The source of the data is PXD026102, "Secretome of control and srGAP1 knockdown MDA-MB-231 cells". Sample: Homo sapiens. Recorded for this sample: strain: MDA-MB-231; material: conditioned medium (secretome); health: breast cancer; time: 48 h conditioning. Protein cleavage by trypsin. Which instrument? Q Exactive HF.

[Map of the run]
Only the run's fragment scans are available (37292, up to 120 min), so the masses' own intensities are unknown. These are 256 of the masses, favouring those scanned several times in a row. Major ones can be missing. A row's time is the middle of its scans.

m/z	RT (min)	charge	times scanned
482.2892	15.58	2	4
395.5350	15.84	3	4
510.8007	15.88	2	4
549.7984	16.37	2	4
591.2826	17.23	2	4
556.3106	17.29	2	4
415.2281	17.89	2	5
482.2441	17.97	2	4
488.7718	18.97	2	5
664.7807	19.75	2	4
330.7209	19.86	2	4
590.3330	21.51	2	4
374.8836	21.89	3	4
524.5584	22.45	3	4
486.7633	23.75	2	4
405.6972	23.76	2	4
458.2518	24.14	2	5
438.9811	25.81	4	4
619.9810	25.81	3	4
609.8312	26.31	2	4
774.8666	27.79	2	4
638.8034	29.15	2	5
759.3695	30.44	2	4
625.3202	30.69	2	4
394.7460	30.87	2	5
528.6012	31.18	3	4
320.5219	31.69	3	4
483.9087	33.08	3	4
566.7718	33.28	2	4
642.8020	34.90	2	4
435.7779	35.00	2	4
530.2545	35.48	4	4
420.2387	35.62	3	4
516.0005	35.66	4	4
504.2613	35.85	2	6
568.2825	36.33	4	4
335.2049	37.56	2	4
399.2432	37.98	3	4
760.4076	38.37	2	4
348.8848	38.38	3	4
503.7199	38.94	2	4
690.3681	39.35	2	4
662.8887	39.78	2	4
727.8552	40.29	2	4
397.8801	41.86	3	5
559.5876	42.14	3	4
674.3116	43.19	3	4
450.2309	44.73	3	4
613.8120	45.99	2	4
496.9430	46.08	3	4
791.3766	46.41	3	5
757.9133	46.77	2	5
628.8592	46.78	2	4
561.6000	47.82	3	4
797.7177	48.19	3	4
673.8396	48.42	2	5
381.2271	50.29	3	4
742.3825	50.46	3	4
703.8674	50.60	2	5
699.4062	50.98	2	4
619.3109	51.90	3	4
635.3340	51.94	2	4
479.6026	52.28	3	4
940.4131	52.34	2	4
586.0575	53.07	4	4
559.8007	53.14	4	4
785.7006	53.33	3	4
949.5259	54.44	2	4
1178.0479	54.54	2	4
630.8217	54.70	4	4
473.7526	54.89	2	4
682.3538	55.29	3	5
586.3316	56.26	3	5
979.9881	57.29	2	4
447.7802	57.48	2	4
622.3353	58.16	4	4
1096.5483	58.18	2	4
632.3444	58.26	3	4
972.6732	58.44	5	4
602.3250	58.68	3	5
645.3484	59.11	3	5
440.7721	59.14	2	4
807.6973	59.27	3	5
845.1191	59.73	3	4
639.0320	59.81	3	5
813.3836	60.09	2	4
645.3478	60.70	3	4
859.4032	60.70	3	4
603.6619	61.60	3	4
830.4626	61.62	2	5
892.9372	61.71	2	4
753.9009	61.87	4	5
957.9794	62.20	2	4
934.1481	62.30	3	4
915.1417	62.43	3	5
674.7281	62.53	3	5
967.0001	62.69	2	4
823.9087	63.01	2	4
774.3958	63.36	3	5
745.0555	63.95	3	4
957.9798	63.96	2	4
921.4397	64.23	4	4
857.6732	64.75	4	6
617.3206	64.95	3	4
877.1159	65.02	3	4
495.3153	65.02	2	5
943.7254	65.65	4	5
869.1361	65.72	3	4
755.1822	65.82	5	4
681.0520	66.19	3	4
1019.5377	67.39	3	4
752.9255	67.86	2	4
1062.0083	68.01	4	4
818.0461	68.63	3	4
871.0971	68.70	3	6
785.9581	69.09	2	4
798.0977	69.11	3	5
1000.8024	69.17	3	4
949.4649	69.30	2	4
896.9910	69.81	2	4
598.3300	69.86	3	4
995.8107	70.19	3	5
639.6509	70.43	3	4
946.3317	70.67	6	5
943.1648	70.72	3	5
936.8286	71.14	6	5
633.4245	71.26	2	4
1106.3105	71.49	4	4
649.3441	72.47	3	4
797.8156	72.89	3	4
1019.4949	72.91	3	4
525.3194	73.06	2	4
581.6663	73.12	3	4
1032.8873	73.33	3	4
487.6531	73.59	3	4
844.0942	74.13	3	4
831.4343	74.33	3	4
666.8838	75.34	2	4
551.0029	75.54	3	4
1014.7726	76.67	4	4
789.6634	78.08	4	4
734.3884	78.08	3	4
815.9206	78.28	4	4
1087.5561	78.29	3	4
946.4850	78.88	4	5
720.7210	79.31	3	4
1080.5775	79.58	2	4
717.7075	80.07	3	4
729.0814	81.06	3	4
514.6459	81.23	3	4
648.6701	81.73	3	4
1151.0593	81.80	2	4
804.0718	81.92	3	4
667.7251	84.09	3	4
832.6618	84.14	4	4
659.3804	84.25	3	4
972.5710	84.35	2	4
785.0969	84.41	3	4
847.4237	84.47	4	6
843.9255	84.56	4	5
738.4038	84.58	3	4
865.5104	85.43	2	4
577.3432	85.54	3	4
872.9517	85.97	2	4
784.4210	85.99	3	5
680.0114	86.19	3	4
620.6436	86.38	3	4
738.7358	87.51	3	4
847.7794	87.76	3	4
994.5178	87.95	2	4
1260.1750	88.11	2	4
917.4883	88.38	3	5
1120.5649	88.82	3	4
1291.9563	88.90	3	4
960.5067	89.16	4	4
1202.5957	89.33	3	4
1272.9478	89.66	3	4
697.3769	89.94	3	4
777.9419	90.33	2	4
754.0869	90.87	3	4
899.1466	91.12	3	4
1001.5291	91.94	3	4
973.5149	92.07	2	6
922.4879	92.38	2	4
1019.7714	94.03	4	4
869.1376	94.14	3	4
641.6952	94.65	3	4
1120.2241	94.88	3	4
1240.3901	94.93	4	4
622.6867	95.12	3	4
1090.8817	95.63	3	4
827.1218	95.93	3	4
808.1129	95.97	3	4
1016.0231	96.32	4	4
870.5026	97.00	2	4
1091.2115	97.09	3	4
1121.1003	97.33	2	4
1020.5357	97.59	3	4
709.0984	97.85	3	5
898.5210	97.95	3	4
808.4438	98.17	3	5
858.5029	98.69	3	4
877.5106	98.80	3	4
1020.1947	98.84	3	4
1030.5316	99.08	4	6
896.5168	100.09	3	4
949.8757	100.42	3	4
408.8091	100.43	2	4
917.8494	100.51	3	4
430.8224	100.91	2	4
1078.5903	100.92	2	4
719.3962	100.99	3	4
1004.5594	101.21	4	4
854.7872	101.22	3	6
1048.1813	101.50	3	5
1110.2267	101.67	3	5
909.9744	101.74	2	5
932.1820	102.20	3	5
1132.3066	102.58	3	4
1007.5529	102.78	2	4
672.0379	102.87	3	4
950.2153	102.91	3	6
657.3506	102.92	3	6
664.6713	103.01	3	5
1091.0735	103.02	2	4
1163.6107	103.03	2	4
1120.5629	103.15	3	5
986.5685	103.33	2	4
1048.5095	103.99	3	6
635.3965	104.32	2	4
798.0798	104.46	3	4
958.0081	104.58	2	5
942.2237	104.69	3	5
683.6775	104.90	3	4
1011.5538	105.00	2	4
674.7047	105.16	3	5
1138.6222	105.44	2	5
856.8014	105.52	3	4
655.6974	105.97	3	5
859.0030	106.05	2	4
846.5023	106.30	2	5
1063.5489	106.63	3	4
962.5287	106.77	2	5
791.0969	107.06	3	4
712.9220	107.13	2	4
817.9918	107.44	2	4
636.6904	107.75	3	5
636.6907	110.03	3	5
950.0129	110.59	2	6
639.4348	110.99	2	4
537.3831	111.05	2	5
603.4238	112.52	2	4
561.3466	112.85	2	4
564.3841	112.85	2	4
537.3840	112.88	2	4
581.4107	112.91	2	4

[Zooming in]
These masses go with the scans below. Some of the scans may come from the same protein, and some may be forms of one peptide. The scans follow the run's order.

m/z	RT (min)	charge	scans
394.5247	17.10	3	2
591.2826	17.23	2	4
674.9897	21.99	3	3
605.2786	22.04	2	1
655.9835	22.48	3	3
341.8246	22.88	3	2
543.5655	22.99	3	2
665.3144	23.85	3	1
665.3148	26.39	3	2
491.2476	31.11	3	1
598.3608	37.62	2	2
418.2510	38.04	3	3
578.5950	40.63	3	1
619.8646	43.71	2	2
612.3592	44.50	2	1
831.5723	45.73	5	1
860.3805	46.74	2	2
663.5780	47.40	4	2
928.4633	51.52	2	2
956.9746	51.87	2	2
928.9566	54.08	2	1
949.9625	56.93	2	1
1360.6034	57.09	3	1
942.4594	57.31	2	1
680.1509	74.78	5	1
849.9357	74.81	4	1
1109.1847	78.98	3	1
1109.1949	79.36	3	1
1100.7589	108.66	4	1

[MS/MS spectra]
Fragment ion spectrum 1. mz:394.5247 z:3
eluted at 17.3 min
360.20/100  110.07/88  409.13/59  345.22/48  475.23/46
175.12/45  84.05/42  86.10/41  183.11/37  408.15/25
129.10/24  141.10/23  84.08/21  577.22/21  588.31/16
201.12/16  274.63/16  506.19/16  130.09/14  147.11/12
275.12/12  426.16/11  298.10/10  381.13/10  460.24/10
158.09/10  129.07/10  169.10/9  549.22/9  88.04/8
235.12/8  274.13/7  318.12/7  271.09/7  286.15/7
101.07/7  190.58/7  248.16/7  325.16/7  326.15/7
Top hit: QC(+57.02)HPALDGQR
Reliability: 0.99
Other contenders: none
Source protein: Insulin-like growth factor-binding protein 4 (IGFBP4, P22692)
Matched peaks:
mz,ion
84.05,Imm-Q-NH3
86.10,Imm-L/I
88.04,Imm-D
101.07,a1
110.07,Imm-H
141.10,internal-PA-CO
158.09,y1-NH3
169.10,internal-PA
175.12,y1
235.12,internal-HP
271.09,b2-H2O
286.15,y2-NH3
298.10,internal-C(+57.02)H
360.20,y3
408.15,b3-H2O
409.13,b3-NH3
426.16,b3
475.23,y4
506.19,b4-NH3
577.22,b5-NH3
588.31,y5

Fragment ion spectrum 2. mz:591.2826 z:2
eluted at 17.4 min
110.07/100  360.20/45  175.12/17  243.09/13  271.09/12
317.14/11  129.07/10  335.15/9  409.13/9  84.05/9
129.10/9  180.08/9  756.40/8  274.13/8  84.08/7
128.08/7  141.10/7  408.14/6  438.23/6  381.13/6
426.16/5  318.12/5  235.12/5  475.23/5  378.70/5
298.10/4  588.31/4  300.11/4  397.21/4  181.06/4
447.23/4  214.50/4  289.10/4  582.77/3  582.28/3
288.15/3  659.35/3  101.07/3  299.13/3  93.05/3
The same neutral mass as scan 1, in a different charge state and at about the same time. Recurring here: scan 1's b3, y1, y3, y4 and y5.
Top hit: QC(+57.02)HPALDGQR
Reliability: 0.99
Other contenders: none
Source protein: Insulin-like growth factor-binding protein 4 (IGFBP4, P22692)
Matched peaks:
mz,ion
84.05,Imm-Q-NH3
101.07,a1
110.07,Imm-H
175.12,y1
235.12,internal-HP
271.09,b2-H2O
289.10,b2
298.10,internal-C(+57.02)H
360.20,y3
378.70,y7 2+
397.21,internal-PALD
408.14,b3-H2O
409.13,b3-NH3
426.16,b3
438.23,y8-H2O 2+
447.23,y8 2+
475.23,y4
582.28,precursor-H2O 2+
582.77,precursor-NH3 2+
588.31,y5
659.35,y6
756.40,y7

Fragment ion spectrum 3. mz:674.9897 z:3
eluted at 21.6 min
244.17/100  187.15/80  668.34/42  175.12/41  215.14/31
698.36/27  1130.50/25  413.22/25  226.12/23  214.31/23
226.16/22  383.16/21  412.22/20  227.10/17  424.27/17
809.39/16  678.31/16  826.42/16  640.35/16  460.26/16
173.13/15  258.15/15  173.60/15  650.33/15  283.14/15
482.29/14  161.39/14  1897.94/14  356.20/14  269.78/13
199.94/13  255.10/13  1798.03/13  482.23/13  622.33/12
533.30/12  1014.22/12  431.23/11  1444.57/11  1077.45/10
Top hit: EDARPVPQGSC(+57.02)QSELH(+57.02)R
Reliability: 0.40
Other contenders: another sequence or form 0.60
Source protein: Insulin-like growth factor-binding protein 4 (IGFBP4, P22692), if the peptide is right
Matched peaks:
mz,ion
175.12,y1
283.14,internal-PQG
424.27,internal-ARPV
482.29,y3
640.35,a6
650.33,b6-H2O
668.34,b6
678.31,y11 2+
698.36,y5
809.39,y6-NH3
826.42,y6
1130.50,y9

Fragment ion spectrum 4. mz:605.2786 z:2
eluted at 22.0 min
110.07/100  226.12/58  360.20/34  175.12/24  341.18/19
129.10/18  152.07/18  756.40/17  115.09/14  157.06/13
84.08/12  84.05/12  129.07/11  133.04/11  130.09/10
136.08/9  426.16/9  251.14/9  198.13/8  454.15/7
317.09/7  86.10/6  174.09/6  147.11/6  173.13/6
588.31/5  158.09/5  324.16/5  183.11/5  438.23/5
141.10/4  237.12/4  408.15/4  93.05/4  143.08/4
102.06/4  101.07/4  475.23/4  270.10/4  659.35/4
Against scan 1, this peptide measures about 27.99 Da heavier. Recurring here: scan 1's y1, y3, y4 and y5. Moved by the same mass: scan 1's b3 to 454.15.
Top hit: (+27.99)-QC(+57.02)HPALDGQR
Reliability: 0.90
Other contenders: none
Source protein: Insulin-like growth factor-binding protein 4 (IGFBP4, P22692)
Matched peaks:
mz,ion
84.05,Imm-Q-NH3
86.10,Imm-L/I
101.07,Imm-Q
110.07,Imm-H
129.07,a1
133.04,Imm-C(cam)
157.06,b1
158.09,y1-NH3
175.12,y1
317.09,b2
360.20,y3
426.16,a3
438.23,y8-H2O 2+
454.15,b3
475.23,y4
588.31,y5
659.35,y6
756.40,y7

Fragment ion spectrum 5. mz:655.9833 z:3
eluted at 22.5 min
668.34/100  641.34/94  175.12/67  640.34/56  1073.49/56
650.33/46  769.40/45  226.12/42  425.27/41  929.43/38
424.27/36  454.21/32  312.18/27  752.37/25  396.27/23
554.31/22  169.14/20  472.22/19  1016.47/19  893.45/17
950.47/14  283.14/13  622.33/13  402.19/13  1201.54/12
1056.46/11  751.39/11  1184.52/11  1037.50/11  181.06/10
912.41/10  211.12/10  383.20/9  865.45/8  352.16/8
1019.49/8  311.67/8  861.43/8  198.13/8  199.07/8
Top hit: EDARPVPQGSC(+57.02)QSELHR
Reliability: 0.99
Other contenders: none
Source protein: Insulin-like growth factor-binding protein 4 (IGFBP4, P22692)
Matched peaks:
mz,ion
175.12,y1
198.13,internal-PQ-CO
226.12,internal-PQ
283.14,internal-PQG
312.18,y2
383.20,b7 2+
424.27,internal-ARPV
425.27,y3
454.21,b4-H2O
472.22,b4
554.31,y4
640.34,a6
641.34,y5
650.33,b6-H2O
668.34,b6
751.39,y6-H2O
752.37,y6-NH3
769.40,y6
861.43,y15 2+
865.45,a8
893.45,b8
912.41,y7-NH3
929.43,y7
950.47,b9
1016.47,y8
1019.49,b10-H2O
1037.50,b10
1056.46,y9-NH3
1073.49,y9
1184.52,y10-NH3
1201.54,y10

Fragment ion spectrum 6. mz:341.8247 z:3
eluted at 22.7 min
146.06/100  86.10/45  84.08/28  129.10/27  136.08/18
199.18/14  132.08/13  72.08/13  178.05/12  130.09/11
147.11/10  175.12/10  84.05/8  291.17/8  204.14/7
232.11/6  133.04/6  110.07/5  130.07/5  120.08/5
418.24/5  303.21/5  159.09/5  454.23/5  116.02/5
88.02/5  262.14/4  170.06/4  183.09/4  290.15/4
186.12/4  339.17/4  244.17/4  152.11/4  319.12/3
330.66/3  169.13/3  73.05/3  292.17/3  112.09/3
Top hit: C(+57.02)WC(+57.02)VDRK
Reliability: 0.98
Other contenders: none
Source protein: Insulin-like growth factor-binding protein 4 (IGFBP4, P22692)
Matched peaks:
mz,ion
72.08,Imm-V
84.08,Imm-K-NH3
112.09,Imm-R-NH3
129.10,y1-H2O
130.09,y1-NH3
133.04,a1
147.11,y1
152.11,y2 2+
159.09,Imm-W
303.21,y2
319.12,a2
330.66,y5-NH3 2+
339.17,y5 2+
418.24,y3

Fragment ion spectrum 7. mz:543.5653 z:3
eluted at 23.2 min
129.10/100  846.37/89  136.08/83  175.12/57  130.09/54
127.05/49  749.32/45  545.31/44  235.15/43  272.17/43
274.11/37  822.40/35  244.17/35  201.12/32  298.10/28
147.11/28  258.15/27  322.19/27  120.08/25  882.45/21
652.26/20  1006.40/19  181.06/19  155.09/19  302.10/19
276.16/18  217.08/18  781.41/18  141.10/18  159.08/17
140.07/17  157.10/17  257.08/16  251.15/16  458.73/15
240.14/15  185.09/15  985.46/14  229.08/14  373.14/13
Top hit: GDEAIHC(+57.02)PPC(+57.02)SEEK
Reliability: 0.99
Other contenders: none
Source protein: Insulin-like growth factor-binding protein 4 (IGFBP4, P22692)
Matched peaks:
mz,ion
129.10,y1-H2O
130.09,y1-NH3
147.11,y1
258.15,y2-H2O
274.11,a3
276.16,y2
302.10,b3
322.19,internal-AIH
373.14,b4
652.26,y5
749.32,y6
846.37,y7
1006.40,y8

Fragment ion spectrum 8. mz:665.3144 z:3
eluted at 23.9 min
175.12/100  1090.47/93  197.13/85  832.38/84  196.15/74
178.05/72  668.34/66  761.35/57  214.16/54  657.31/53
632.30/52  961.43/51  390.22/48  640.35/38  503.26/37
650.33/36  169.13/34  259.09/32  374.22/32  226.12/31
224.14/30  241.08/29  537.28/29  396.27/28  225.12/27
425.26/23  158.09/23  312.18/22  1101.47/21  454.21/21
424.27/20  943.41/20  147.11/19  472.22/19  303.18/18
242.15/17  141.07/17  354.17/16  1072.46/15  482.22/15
Top hit: EDARPVPQGS(+27.99)C(+57.02)QSELHR
Reliability: 0.20
Other contenders: EDARPVPQGSC(+57.02)QS(+27.99)ELHR 0.20; another sequence or form 0.60
These differ only in where the modification sits.
Source protein: Insulin-like growth factor-binding protein 4 (IGFBP4, P22692), if the peptide is right
Matched peaks (first sequence):
mz,ion
158.09,y1-NH3
175.12,y1
312.18,y2
424.27,internal-ARPV
425.26,y3
454.21,b4-H2O
472.22,b4
537.28,y4-NH3
640.35,a6
650.33,b6-H2O
668.34,b6
1101.47,y9

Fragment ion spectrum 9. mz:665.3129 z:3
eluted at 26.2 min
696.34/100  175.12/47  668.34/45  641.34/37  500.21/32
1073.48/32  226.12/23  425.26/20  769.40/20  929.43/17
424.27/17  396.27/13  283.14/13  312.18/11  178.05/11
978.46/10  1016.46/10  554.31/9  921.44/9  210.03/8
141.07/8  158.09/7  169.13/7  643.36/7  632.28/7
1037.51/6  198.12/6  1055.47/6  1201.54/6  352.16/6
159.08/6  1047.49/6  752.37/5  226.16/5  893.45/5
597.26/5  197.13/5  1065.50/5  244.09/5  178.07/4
Relative to scan 5, this peptide measures about 27.99 Da heavier. Shared peaks include that scan's y3, y4, y5, y6, y7, y8, y9 and y10. Shifted by that mass: that scan's b4 to 500.21, b6 to 696.34, b8 to 921.44, b9 to 978.46, b10 to 1065.50.
Top hit: (+27.99)-EDARPVPQGSC(+57.02)QSELHR
Reliability: 0.85
Other contenders: another sequence or form 0.15
Source protein: Insulin-like growth factor-binding protein 4 (IGFBP4, P22692)
Matched peaks:
mz,ion
158.09,y1-NH3
169.13,internal-PV-CO
175.12,y1
197.13,internal-PV
198.12,internal-PQ-CO
226.12,internal-PQ
283.14,internal-PQG
312.18,y2
424.27,internal-ARPV
425.26,y3
500.21,b4
554.31,y4
597.26,b5
641.34,y5
668.34,a6
696.34,b6
752.37,y6-NH3
769.40,y6
893.45,a8
921.44,b8
929.43,y7
978.46,b9
1016.46,y8
1037.51,a10
1047.49,b10-H2O
1055.47,y9-H2O
1065.50,b10
1073.48,y9
1201.54,y10

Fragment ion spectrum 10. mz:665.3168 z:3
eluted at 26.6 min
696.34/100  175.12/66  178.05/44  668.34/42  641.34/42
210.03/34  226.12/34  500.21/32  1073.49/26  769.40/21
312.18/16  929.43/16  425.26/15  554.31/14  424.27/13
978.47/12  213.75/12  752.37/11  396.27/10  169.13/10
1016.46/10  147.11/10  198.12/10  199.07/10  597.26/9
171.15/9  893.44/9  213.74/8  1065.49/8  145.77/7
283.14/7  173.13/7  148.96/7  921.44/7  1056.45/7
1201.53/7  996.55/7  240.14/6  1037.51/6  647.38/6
Same precursor as scan 9 and at about the same time. Recurring here: scan 9's y3, y4, y5, y6, y7, y8, y9 and y10.
Top hit: (+27.99)-EDARPVPQGSC(+57.02)QSELHR
Reliability: 0.85
Other contenders: another sequence or form 0.15
Source protein: Insulin-like growth factor-binding protein 4 (IGFBP4, P22692)
Matched peaks:
mz,ion
175.12,y1
198.12,internal-PQ-CO
226.12,internal-PQ
283.14,internal-PQG
312.18,y2
424.27,internal-ARPV
425.26,y3
500.21,b4
554.31,y4
597.26,b5
641.34,y5
668.34,a6
696.34,b6
752.37,y6-NH3
769.40,y6
893.44,a8
921.44,b8
929.43,y7
978.47,b9
1016.46,y8
1037.51,a10
1056.45,y9-NH3
1065.49,b10
1073.49,y9
1201.53,y10

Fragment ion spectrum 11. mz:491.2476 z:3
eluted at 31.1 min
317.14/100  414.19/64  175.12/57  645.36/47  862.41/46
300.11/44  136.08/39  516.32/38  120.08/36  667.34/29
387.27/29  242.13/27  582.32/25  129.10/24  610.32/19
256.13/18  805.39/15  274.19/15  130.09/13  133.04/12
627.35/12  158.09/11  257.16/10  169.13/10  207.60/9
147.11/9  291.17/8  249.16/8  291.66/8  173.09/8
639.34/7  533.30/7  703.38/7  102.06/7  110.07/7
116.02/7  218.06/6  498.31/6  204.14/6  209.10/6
Top hit: C(+57.02)RPPVGC(+57.02)EELVR
Reliability: 0.99
Other contenders: none
Source protein: Insulin-like growth factor-binding protein 4 (IGFBP4, P22692)
Matched peaks:
mz,ion
102.06,Imm-E
133.04,a1
158.09,y1-NH3
175.12,y1
207.60,b3 2+
218.06,internal-GC(+57.02)
256.13,b4 2+
257.16,y2-NH3
274.19,y2
300.11,b2-NH3
317.14,b2
387.27,y3
414.19,b3
498.31,y4-H2O
516.32,y4
582.32,a5
610.32,b5
627.35,y5-H2O
639.34,a6
645.36,y5
667.34,b6
805.39,y6
862.41,y7

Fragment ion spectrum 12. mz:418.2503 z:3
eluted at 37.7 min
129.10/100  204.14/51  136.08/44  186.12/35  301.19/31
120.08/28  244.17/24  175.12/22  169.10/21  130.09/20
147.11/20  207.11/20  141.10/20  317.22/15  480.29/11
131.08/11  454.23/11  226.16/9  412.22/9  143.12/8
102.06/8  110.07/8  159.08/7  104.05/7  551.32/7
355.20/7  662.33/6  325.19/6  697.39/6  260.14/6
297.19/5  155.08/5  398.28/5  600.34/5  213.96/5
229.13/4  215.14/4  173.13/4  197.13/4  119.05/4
Top hit: TGVK(+57.02)LPGGLEPK
Reliability: 0.20
Other contenders: (+57.02)-TGVKLPGGLEPK 0.20; another sequence or form 0.60
These differ only in where the modification sits.
Source protein: Insulin-like growth factor-binding protein 4 (IGFBP4, P22692), if the peptide is right
Matched peaks (first sequence):
mz,ion
102.06,Imm-E
129.10,y1-H2O
130.09,y1-NH3
131.08,a2
147.11,y1
159.08,b2
226.16,y2-H2O
244.17,y2
355.20,y3-H2O
600.34,y6
697.39,y7

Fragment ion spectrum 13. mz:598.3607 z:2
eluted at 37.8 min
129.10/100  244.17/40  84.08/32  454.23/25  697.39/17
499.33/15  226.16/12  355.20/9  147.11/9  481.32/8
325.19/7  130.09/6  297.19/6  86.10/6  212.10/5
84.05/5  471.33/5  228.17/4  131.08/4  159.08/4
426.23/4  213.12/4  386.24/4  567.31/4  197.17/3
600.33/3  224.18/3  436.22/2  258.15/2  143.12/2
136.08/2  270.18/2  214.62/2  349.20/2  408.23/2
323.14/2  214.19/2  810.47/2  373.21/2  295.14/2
Top hit: TGVKLPGGLEPK
Reliability: 0.99
Other contenders: none
Source protein: Insulin-like growth factor-binding protein 4 (IGFBP4, P22692)
Matched peaks:
mz,ion
84.05,Imm-E-H2O
84.08,Imm-K-NH3
86.10,Imm-L/I
129.10,y1-H2O
130.09,y1-NH3
131.08,a2
147.11,y1
159.08,b2
212.10,internal-PGG
226.16,y2-H2O
244.17,y2
258.15,b3
325.19,internal-LPGG
349.20,y7 2+
355.20,y3-H2O
373.21,y3
386.24,b4
454.23,internal-PGGLE
471.33,a5
481.32,b5-H2O
499.33,b5
600.33,y6
697.39,y7
810.47,y8

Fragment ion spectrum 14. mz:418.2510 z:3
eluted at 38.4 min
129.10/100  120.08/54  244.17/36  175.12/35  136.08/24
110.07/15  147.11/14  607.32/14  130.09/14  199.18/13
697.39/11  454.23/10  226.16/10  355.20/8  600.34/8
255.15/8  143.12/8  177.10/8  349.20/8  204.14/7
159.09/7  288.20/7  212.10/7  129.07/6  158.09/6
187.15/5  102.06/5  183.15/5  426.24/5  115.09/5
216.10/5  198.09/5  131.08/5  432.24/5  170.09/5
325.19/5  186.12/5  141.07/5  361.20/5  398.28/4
Top hit: (+57.02)-TGVKLPGGLEPK
Reliability: 0.40
Other contenders: another sequence or form 0.60
Source protein: Insulin-like growth factor-binding protein 4 (IGFBP4, P22692), if the peptide is right
Matched peaks:
mz,ion
102.06,Imm-E
129.10,y1-H2O
130.09,y1-NH3
131.08,a1
147.11,y1
198.09,b2-H2O
212.10,internal-PGG
216.10,b2
226.16,y2-H2O
244.17,y2
325.19,internal-LPGG
349.20,y7 2+
355.20,y3-H2O
398.28,internal-GVKL
426.24,b4-NH3
454.23,internal-PGGLE
600.34,y6
697.39,y7

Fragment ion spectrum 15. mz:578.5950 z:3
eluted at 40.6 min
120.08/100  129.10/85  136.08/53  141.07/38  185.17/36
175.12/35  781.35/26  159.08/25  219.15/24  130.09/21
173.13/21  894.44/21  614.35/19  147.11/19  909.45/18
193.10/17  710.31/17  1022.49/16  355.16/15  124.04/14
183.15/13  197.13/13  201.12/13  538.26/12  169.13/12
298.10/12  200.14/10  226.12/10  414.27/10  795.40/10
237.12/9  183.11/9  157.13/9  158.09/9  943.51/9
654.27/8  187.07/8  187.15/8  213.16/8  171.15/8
Top hit: GELDC(+57.02)HQLAD(+57.02)SFRE
Reliability: 0.90
Other contenders: none
Source protein: Insulin-like growth factor-binding protein 4 (IGFBP4, P22692)
Matched peaks:
mz,ion
120.08,Imm-F
159.08,a2
187.07,b2
226.12,y3 2+
538.26,y4
710.31,y5
781.35,y6
894.44,y7
1022.49,y8

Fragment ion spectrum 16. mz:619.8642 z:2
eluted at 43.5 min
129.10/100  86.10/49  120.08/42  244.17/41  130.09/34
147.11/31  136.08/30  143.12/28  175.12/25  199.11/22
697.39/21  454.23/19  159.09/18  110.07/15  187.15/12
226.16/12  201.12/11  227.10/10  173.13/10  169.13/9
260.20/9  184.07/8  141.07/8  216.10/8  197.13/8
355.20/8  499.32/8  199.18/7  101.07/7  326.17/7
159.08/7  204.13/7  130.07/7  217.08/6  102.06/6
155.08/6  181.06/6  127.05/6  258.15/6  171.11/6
Top hit: unidentified

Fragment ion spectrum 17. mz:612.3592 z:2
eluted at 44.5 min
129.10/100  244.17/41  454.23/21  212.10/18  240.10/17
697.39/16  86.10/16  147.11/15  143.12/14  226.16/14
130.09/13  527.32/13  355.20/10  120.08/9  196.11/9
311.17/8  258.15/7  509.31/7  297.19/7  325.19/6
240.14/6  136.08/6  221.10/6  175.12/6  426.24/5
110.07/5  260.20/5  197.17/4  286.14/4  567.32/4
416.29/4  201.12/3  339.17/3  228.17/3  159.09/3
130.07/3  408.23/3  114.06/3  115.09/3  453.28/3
Top hit: (+27.99)-TGVKLPGGLEPK
Reliability: 0.35
Other contenders: another sequence or form 0.65
Source protein: Insulin-like growth factor-binding protein 4 (IGFBP4, P22692), if the peptide is right
Matched peaks:
mz,ion
86.10,Imm-L/I
129.10,y1-H2O
130.09,y1-NH3
147.11,y1
212.10,internal-PGG
226.16,y2-H2O
244.17,y2
258.15,a3
286.14,b3
325.19,internal-LPGG
355.20,y3-H2O
454.23,internal-PGGLE
509.31,b5-H2O
527.32,b5
697.39,y7

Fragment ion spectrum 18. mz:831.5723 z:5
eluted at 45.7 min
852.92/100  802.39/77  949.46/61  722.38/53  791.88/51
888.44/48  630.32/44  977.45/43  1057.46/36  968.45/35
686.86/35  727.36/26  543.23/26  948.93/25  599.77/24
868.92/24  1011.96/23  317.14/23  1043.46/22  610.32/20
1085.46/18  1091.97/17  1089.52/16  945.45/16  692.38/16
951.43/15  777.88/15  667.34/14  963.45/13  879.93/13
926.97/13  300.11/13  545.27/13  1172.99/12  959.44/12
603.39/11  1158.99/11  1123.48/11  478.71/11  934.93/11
Top hit: unassigned

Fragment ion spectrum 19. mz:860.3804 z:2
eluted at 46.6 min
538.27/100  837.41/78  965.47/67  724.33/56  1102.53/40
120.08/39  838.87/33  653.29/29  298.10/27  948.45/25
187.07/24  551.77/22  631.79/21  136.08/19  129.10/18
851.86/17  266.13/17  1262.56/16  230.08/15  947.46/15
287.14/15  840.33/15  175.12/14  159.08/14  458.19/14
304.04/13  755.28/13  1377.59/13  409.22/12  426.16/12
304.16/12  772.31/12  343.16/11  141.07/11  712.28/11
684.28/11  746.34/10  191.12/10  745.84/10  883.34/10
Top hit: (+43.01)-GELDC(+57.02)HQLADSFRE
Reliability: 0.90
Other contenders: none
Source protein: Insulin-like growth factor-binding protein 4 (IGFBP4, P22692)
Matched peaks:
mz,ion
120.08,Imm-F
159.08,internal-AD-CO
187.07,internal-AD
230.08,b2
266.13,internal-HQ
287.14,y2-NH3
298.10,internal-C(+57.02)H
304.16,y2
343.16,b3
426.16,internal-C(+57.02)HQ
458.19,b4
538.27,y4
551.77,y9 2+
631.79,y10 2+
653.29,y5
724.33,y6
745.84,y12 2+
746.34,y12 2+ isotope
755.28,b6
837.41,y7
851.86,precursor-NH3 2+
883.34,b7
947.46,y8-H2O
948.45,y8-NH3
965.47,y8
1102.53,y9
1262.56,y10
1377.59,y11

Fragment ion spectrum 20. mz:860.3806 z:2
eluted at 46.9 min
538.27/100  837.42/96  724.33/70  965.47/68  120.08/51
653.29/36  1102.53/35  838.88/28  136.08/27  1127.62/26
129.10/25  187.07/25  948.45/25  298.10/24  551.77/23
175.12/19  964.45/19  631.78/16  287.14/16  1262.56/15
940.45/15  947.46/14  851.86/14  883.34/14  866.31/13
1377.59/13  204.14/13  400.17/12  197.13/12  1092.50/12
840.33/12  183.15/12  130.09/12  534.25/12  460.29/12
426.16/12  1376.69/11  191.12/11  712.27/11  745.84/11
The same precursor as scan 19 and at about the same time. The peaks in common include scan 19's y7, y8, y9, y9 2+, y10, y10 2+, y11 and y12 2+.
Top hit: (+43.01)-GELDC(+57.02)HQLADSFRE
Reliability: 0.85
Other contenders: another sequence or form 0.15
Source protein: Insulin-like growth factor-binding protein 4 (IGFBP4, P22692)
Matched peaks:
mz,ion
120.08,Imm-F
187.07,internal-AD
287.14,y2-NH3
298.10,internal-C(+57.02)H
426.16,internal-C(+57.02)HQ
538.27,y4
551.77,y9 2+
631.78,y10 2+
653.29,y5
724.33,y6
745.84,y12 2+
837.42,y7
851.86,precursor-NH3 2+
866.31,b7-NH3
883.34,b7
947.46,y8-H2O
948.45,y8-NH3
965.47,y8
1102.53,y9
1262.56,y10
1377.59,y11

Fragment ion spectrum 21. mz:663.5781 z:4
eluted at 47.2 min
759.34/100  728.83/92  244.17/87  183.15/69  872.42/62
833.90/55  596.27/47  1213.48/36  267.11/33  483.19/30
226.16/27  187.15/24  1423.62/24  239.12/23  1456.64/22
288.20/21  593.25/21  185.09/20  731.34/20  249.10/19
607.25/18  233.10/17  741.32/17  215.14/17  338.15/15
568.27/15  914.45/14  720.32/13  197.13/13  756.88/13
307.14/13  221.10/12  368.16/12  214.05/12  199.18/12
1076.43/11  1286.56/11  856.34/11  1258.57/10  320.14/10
Top hit: THEDLYIIPIPNC(+57.02)DRN(+0.98)GNFHPK
Reliability: 0.65
Other contenders: THEDLYIIPIPNC(+57.02)DRNGN(+0.98)FHPK 0.10; THEDLYIIPIPN(+0.98)C(+57.02)DRNGNFHPK 0.10
These differ only in where the modification sits.
Source protein: Insulin-like growth factor-binding protein 4 (IGFBP4, P22692)
Matched peaks (first sequence):
mz,ion
221.10,b2-H2O
226.16,y2-H2O
239.12,b2
244.17,y2
249.10,internal-HE-H2O
267.11,internal-HE
368.16,b3
483.19,b4
568.27,a5
596.27,b5
720.32,y12-NH3 2+
728.83,y12 2+
731.34,a6
741.32,b6-H2O
759.34,b6
833.90,y14 2+
872.42,b7
1456.64,y12

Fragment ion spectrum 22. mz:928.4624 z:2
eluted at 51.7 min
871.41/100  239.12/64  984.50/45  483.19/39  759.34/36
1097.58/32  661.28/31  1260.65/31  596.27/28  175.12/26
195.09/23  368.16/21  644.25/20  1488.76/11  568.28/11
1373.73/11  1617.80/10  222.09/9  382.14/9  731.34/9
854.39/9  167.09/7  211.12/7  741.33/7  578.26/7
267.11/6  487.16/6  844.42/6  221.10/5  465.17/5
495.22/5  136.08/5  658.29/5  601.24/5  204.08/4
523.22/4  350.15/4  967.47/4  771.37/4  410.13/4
Top hit: THEDLYIIPIPNC(+57.02)DR
Reliability: 0.99
Other contenders: none
Source protein: Insulin-like growth factor-binding protein 4 (IGFBP4, P22692)
Matched peaks:
mz,ion
136.08,Imm-Y
175.12,y1
211.12,a2
221.10,b2-H2O
239.12,b2
267.11,internal-HE
350.15,b3-H2O
368.16,b3
382.14,internal-HED
465.17,b4-H2O
483.19,b4
487.16,internal-PNC(+57.02)D
495.22,internal-HEDL
568.28,a5
578.26,b5-H2O
596.27,b5
644.25,y5-NH3
661.28,y5
731.34,a6
741.33,b6-H2O
759.34,b6
871.41,y7
967.47,y8-NH3
984.50,y8
1097.58,y9
1260.65,y10
1373.73,y11
1488.76,y12
1617.80,y13

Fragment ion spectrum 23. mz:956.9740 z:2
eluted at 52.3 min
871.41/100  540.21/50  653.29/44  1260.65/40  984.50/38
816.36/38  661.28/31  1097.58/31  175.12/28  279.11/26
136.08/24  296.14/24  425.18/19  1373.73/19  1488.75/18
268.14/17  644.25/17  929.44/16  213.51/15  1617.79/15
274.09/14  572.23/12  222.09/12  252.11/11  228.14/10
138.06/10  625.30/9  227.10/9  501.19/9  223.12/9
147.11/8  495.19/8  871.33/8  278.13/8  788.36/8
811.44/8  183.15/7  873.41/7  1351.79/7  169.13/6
Compared with scan 22, this peptide measures about 57.02 Da heavier. Recurring here: scan 22's y5, y7, y8, y9, y10, y11, y12 and y13. Moved by the same mass: that scan's b2 to 296.14, b3 to 425.18, b4 to 540.21, b5 to 653.29, b6 to 816.36.
Top hit: (+57.02)-THEDLYIIPIPNC(+57.02)DR
Reliability: 0.55
Other contenders: TH(+57.02)EDLYIIPIPNC(+57.02)DR 0.15; another sequence or form 0.30
These differ only in where the modification sits.
Source protein: Insulin-like growth factor-binding protein 4 (IGFBP4, P22692), if the peptide is right
Matched peaks (first sequence):
mz,ion
136.08,Imm-Y
175.12,y1
268.14,a2
278.13,b2-H2O
296.14,b2
425.18,b3
540.21,b4
625.30,a5
644.25,y5-NH3
653.29,b5
661.28,y5
788.36,a6
816.36,b6
871.41,y7
929.44,b7
984.50,y8
1097.58,y9
1260.65,y10
1373.73,y11
1488.75,y12
1617.79,y13

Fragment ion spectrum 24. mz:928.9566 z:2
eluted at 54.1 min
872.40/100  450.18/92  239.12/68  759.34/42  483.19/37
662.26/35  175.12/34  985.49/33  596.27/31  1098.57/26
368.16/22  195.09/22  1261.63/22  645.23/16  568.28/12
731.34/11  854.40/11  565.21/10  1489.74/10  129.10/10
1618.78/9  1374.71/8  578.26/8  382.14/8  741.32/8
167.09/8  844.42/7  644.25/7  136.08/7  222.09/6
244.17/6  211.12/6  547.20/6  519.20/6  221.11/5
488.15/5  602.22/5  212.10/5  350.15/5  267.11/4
Against scan 22, the neutral mass is about 0.99 Da heavier. Recurring here: scan 22's b2, b3, b4, b5, b6 and y1. Moved by the same mass: scan 22's y5 to 662.26, y7 to 872.40, y9 to 1098.57, y10 to 1261.63, y11 to 1374.71.
Top hit: THEDLYIIPIPN(+0.98)C(+57.02)DR
Reliability: 0.99
Other contenders: none
Source protein: Insulin-like growth factor-binding protein 4 (IGFBP4, P22692)
Matched peaks:
mz,ion
136.08,Imm-Y
175.12,y1
211.12,a2
221.11,b2-H2O
239.12,b2
267.11,internal-HE
350.15,b3-H2O
368.16,b3
382.14,internal-HED
450.18,y3
483.19,b4
488.15,internal-PN(+0.98)C(+57.02)D
547.20,y4-H2O
565.21,y4
568.28,a5
578.26,b5-H2O
596.27,b5
644.25,y5-H2O
645.23,y5-NH3
662.26,y5
731.34,a6
741.32,b6-H2O
759.34,b6
872.40,y7
1098.57,y9
1261.63,y10
1374.71,y11
1489.74,y12
1618.78,y13

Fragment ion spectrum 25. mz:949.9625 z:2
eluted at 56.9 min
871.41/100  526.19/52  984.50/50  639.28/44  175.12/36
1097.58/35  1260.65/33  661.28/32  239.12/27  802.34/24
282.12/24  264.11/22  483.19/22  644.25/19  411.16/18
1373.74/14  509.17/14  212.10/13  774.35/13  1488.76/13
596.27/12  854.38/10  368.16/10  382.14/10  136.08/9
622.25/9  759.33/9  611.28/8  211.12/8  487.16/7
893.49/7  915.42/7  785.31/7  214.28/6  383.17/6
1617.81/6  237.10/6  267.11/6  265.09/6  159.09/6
Against scan 22, the neutral mass is about 43.00 Da heavier. Recurring here: that scan's y5, y7, y8, y9, y10, y11, y12 and y13. Moved by the same mass: that scan's b2 to 282.12, b3 to 411.16, b4 to 526.19, b5 to 639.28, b6 to 802.34.
Top hit: (+43.01)-THEDLYIIPIPNC(+57.02)DR
Reliability: 0.90
Other contenders: none
Source protein: Insulin-like growth factor-binding protein 4 (IGFBP4, P22692)
Matched peaks:
mz,ion
136.08,Imm-Y
175.12,y1
212.10,internal-PN
239.12,internal-HE-CO
264.11,b2-H2O
267.11,internal-HE
282.12,b2
382.14,internal-HED
383.17,a3
411.16,b3
487.16,internal-PNC(+57.02)D
526.19,b4
611.28,a5
639.28,b5
644.25,y5-NH3
661.28,y5
802.34,b6
854.38,y7-NH3
871.41,y7
915.42,b7
984.50,y8
1097.58,y9
1260.65,y10
1373.74,y11
1488.76,y12
1617.81,y13

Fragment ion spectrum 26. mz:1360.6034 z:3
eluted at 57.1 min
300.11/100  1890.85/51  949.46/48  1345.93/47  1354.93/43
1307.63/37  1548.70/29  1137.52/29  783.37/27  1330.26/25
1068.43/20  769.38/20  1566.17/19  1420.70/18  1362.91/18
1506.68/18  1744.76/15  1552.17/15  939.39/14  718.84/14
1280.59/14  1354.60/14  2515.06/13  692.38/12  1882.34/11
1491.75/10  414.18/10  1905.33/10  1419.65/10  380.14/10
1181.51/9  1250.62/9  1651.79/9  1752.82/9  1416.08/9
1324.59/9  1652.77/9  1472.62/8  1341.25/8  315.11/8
Top hit: C(+39.99)RPPVGC(+57.02)EELVREPGC(+57.02)GC(+57.02)C(+57.02)ATC(+57.02)ALGLGMPC(+57.02)GVYTPR
Reliability: 0.40
Other contenders: another sequence or form 0.60
Source protein: Insulin-like growth factor-binding protein 4 (IGFBP4, P22692), if the peptide is right
Matched peaks:
mz,ion
300.11,b2
315.11,internal-PGC(+57.02)
380.14,b3-NH3
414.18,internal-PVGC(+57.02)
692.38,y6
718.84,b12 2+
783.37,b13 2+
939.39,b8
949.46,y8
1068.43,b9
1137.52,y10
1181.51,b10
1250.62,y11
1280.59,b11
1307.63,y12
1354.60,precursor-H2O 3+
1354.93,precursor-NH3 3+
1419.65,b12-NH3
1420.70,y13
1491.75,y14
1506.68,y27 2+
1548.70,b13-NH3
1566.17,b28 2+
1651.79,y15
1752.82,y16
1882.34,y34-NH3 2+
1890.85,y34 2+
2515.06,y23

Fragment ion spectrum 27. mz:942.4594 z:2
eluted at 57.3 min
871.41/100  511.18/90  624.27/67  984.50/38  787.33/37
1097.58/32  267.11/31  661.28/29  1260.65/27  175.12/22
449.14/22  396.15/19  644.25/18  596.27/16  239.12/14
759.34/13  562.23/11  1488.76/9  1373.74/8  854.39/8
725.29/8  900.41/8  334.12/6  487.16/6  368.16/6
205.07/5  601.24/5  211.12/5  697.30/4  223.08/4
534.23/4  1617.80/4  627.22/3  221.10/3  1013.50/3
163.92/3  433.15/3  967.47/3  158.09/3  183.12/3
Relative to scan 22, the neutral mass is about 27.99 Da heavier. Shared peaks include that scan's y5, y7, y8, y9, y10, y11, y12 and y13. Shifted by that mass: scan 22's b2 to 267.11, b3 to 396.15, b4 to 511.18, b5 to 624.27, b6 to 787.33.
Top hit: (+27.99)-THEDLYIIPIPNC(+57.02)DR
Reliability: 0.90
Other contenders: none
Source protein: Insulin-like growth factor-binding protein 4 (IGFBP4, P22692)
Matched peaks:
mz,ion
158.09,y1-NH3
175.12,y1
239.12,a2
267.11,b2
368.16,a3
396.15,b3
433.15,y3-NH3
487.16,internal-PNC(+57.02)D
511.18,b4
596.27,a5
624.27,b5
644.25,y5-NH3
661.28,y5
697.30,internal-PIPNC(+57.02)D
759.34,a6
787.33,b6
854.39,y7-NH3
871.41,y7
900.41,b7
967.47,y8-NH3
984.50,y8
1013.50,b8
1097.58,y9
1260.65,y10
1373.74,y11
1488.76,y12
1617.80,y13

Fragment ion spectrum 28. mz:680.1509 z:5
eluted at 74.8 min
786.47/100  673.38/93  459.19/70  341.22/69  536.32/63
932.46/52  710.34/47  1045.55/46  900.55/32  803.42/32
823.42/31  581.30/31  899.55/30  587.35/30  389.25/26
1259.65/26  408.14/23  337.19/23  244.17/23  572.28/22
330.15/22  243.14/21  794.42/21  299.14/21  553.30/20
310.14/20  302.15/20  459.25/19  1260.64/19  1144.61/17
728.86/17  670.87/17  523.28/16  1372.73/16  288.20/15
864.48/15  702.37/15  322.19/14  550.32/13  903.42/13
Top hit: IEPPDTGLYYDEYLKQVIDVLETDKHFR
Reliability: 0.99
Other contenders: none
Source protein: Nucleobindin-2 (NUCB2, P80303)
Matched peaks:
mz,ion
243.14,b2
310.14,internal-PPD
322.19,y2
341.22,internal-QVI
408.14,internal-YDE
459.25,y3
523.28,y8 2+
581.30,internal-PPDTGL
587.35,y4
702.37,y5
710.34,b7
803.42,y6
823.42,b8
864.48,y14 2+
932.46,y7
1045.55,y8
1144.61,y9
1259.65,y10
1372.73,y11

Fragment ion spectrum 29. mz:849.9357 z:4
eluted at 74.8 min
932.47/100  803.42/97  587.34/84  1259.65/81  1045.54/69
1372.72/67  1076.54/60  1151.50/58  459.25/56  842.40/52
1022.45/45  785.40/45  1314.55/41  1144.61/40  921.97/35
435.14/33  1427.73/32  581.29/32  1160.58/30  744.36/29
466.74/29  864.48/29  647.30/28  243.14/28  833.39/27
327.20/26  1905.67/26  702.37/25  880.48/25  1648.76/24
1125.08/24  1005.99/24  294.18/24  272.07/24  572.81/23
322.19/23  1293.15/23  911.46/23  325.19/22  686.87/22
Same neutral mass as scan 28, in a different charge state and at about the same time. Shared peaks include that scan's y5, y6, y7, y8, y9, y10, y11 and y14 2+.
Top hit: IEPPDTGLYYDEYLKQVIDVLETDKHFR
Reliability: 0.90
Other contenders: none
Source protein: Nucleobindin-2 (NUCB2, P80303)
Matched peaks:
mz,ion
243.14,b2
294.18,y4 2+
322.19,y2
459.25,y3
466.74,y7 2+
572.81,y9 2+
581.29,internal-PPDTGL
587.34,y4
647.30,internal-PDTGLY
686.87,y11 2+
702.37,y5
785.40,y6-H2O
803.42,y6
864.48,y14 2+
932.47,y7
1045.54,y8
1144.61,y9
1259.65,y10
1372.72,y11

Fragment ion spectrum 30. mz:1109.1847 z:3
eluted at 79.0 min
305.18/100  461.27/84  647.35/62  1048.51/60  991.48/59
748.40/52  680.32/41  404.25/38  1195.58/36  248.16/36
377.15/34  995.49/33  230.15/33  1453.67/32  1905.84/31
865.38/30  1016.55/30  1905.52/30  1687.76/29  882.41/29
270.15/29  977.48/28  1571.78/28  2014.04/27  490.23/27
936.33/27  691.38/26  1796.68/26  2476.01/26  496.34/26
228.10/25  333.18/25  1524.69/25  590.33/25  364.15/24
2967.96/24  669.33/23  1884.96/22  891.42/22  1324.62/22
Top hit: SGTIFDNFLITNDEAYAEEFGNE(+57.02)TWGVTK
Reliability: 0.15
Other contenders: SGTIFDNFLITNDEAYAEEFGNETWGVTK(+57.02) 0.10; another sequence or form 0.75
These differ only in where the modification sits.
Source protein: Calreticulin (CALR, P27797), if the peptide is right
Matched peaks (first sequence):
mz,ion
228.10,b3-H2O
230.15,y2-H2O
248.16,y2
364.15,internal-EAY
377.15,internal-FDN
404.25,y4
490.23,internal-IFDN
590.33,y5
691.38,y6
865.38,b8-NH3
882.41,b8
977.48,b9-H2O
991.48,y8
995.49,b9
1048.51,y9
1195.58,y10
1324.62,y11
1453.67,y12
1524.69,y13
1687.76,y14

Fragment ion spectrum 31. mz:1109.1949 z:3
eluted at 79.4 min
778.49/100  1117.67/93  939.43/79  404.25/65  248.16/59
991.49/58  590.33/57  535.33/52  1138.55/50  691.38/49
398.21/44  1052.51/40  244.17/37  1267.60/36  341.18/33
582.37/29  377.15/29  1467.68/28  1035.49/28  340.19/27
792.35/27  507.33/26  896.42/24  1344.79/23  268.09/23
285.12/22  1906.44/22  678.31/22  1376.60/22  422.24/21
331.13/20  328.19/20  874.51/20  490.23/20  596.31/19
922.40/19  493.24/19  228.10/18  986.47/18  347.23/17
Top hit: SGTIFD(+57.02)NFLITNDEAYAEEFGNETWGVTK
Reliability: 0.30
Other contenders: (+57.02)-SGTIFDNFLITNDEAYAEEFGNETWGVTK 0.05; another sequence or form 0.65
These differ only in where the modification sits.
Source protein: Calreticulin (CALR, P27797), if the peptide is right
Matched peaks (first sequence):
mz,ion
228.10,b3-H2O
248.16,y2
331.13,internal-TND
341.18,b4-H2O
347.23,y3
404.25,y4
590.33,y5
678.31,b6
691.38,y6
792.35,b7
922.40,b8-NH3
939.43,b8
991.49,y9
1035.49,b9-NH3
1052.51,b9
1138.55,y10
1267.60,y11
1467.68,y13

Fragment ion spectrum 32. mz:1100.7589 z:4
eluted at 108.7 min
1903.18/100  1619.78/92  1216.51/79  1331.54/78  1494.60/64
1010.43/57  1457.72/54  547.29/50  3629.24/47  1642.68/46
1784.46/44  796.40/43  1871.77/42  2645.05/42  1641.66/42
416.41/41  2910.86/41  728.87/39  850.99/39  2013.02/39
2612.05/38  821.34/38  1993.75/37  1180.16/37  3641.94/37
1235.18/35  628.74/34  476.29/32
Top hit: ILDDLFLHTLC(+57.02)DYIYELATAFTEFYDSC(+57.02)YC(+57.02)VEKDR selected as M+1
Reliability: 0.60
Other contenders: another sequence or form 0.40
Source protein: Arginine--tRNA ligase, cytoplasmic (RARS1, P54136), if the peptide is right
Matched peaks:
mz,ion
547.29,y4
728.87,b12 2+
821.34,y12 2+
1216.51,y9
1331.54,y10
1494.60,y11
1619.78,b13
1641.66,y12
1642.68,y12 isotope
1871.77,y14

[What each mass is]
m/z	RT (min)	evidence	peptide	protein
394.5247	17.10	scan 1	QC(+57.02)HPALDGQR	IGFBP4
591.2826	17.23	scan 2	QC(+57.02)HPALDGQR	IGFBP4
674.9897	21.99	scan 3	EDARPVPQGSC(+57.02)QSELH(+57.02)R (only a guess)	IGFBP4, if the peptide is right
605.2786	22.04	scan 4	(+27.99)-QC(+57.02)HPALDGQR	IGFBP4
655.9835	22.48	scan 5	EDARPVPQGSC(+57.02)QSELHR	IGFBP4
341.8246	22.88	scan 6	C(+57.02)WC(+57.02)VDRK	IGFBP4
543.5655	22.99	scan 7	GDEAIHC(+57.02)PPC(+57.02)SEEK	IGFBP4
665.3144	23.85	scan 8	EDARPVPQGS(+27.99)C(+57.02)QSELHR (only a guess)	IGFBP4, if the peptide is right
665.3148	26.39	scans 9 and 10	(+27.99)-EDARPVPQGSC(+57.02)QSELHR	IGFBP4
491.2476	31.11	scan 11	C(+57.02)RPPVGC(+57.02)EELVR	IGFBP4
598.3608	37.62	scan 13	TGVKLPGGLEPK	IGFBP4
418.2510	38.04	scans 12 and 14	(+57.02)-TGVKLPGGLEPK (only a guess)	IGFBP4, if the peptide is right
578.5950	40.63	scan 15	GELDC(+57.02)HQLAD(+57.02)SFRE	IGFBP4
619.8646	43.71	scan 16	not assigned	-
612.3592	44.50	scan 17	(+27.99)-TGVKLPGGLEPK (only a guess)	IGFBP4, if the peptide is right
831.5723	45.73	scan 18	not assigned	-
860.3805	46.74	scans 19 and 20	(+43.01)-GELDC(+57.02)HQLADSFRE	IGFBP4
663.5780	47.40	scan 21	THEDLYIIPIPNC(+57.02)DRN(+0.98)GNFHPK (site uncertain)	IGFBP4
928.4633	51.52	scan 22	THEDLYIIPIPNC(+57.02)DR	IGFBP4
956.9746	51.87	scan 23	(+57.02)-THEDLYIIPIPNC(+57.02)DR (uncertain)	IGFBP4, if the peptide is right
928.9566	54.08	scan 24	THEDLYIIPIPN(+0.98)C(+57.02)DR	IGFBP4
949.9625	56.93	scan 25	(+43.01)-THEDLYIIPIPNC(+57.02)DR	IGFBP4
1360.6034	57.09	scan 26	C(+39.99)RPPVGC(+57.02)EELVREPGC(+57.02)GC(+57.02)C(+57.02)ATC(+57.02)ALGLGMPC(+57.02)GVYTPR (only a guess)	IGFBP4, if the peptide is right
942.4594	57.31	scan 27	(+27.99)-THEDLYIIPIPNC(+57.02)DR	IGFBP4
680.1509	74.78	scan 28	IEPPDTGLYYDEYLKQVIDVLETDKHFR	NUCB2
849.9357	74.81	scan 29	IEPPDTGLYYDEYLKQVIDVLETDKHFR	NUCB2
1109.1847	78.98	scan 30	SGTIFDNFLITNDEAYAEEFGNE(+57.02)TWGVTK (only a guess)	CALR, if the peptide is right
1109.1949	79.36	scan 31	SGTIFD(+57.02)NFLITNDEAYAEEFGNETWGVTK (only a guess)	CALR, if the peptide is right
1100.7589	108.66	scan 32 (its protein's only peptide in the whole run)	ILDDLFLHTLC(+57.02)DYIYELATAFTEFYDSC(+57.02)YC(+57.02)VEKDR selected as M+1 (uncertain)	RARS1, if the peptide is right (rests on one peptide)

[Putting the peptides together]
- Scans 1, 2, 4, 5, 6, 7, 9, 10, 11, 13, 15, 19, 20, 21, 22, 24, 25 and 27: 9 peptides of Insulin-like growth factor-binding protein 4 (IGFBP4, P22692). These scans cover residues 21-34, 38-49, 164-180, 192-223 and 226-258 of its 258 residues. Scans 3, 8, 12, 14, 17, 23 and 26 may belong here too.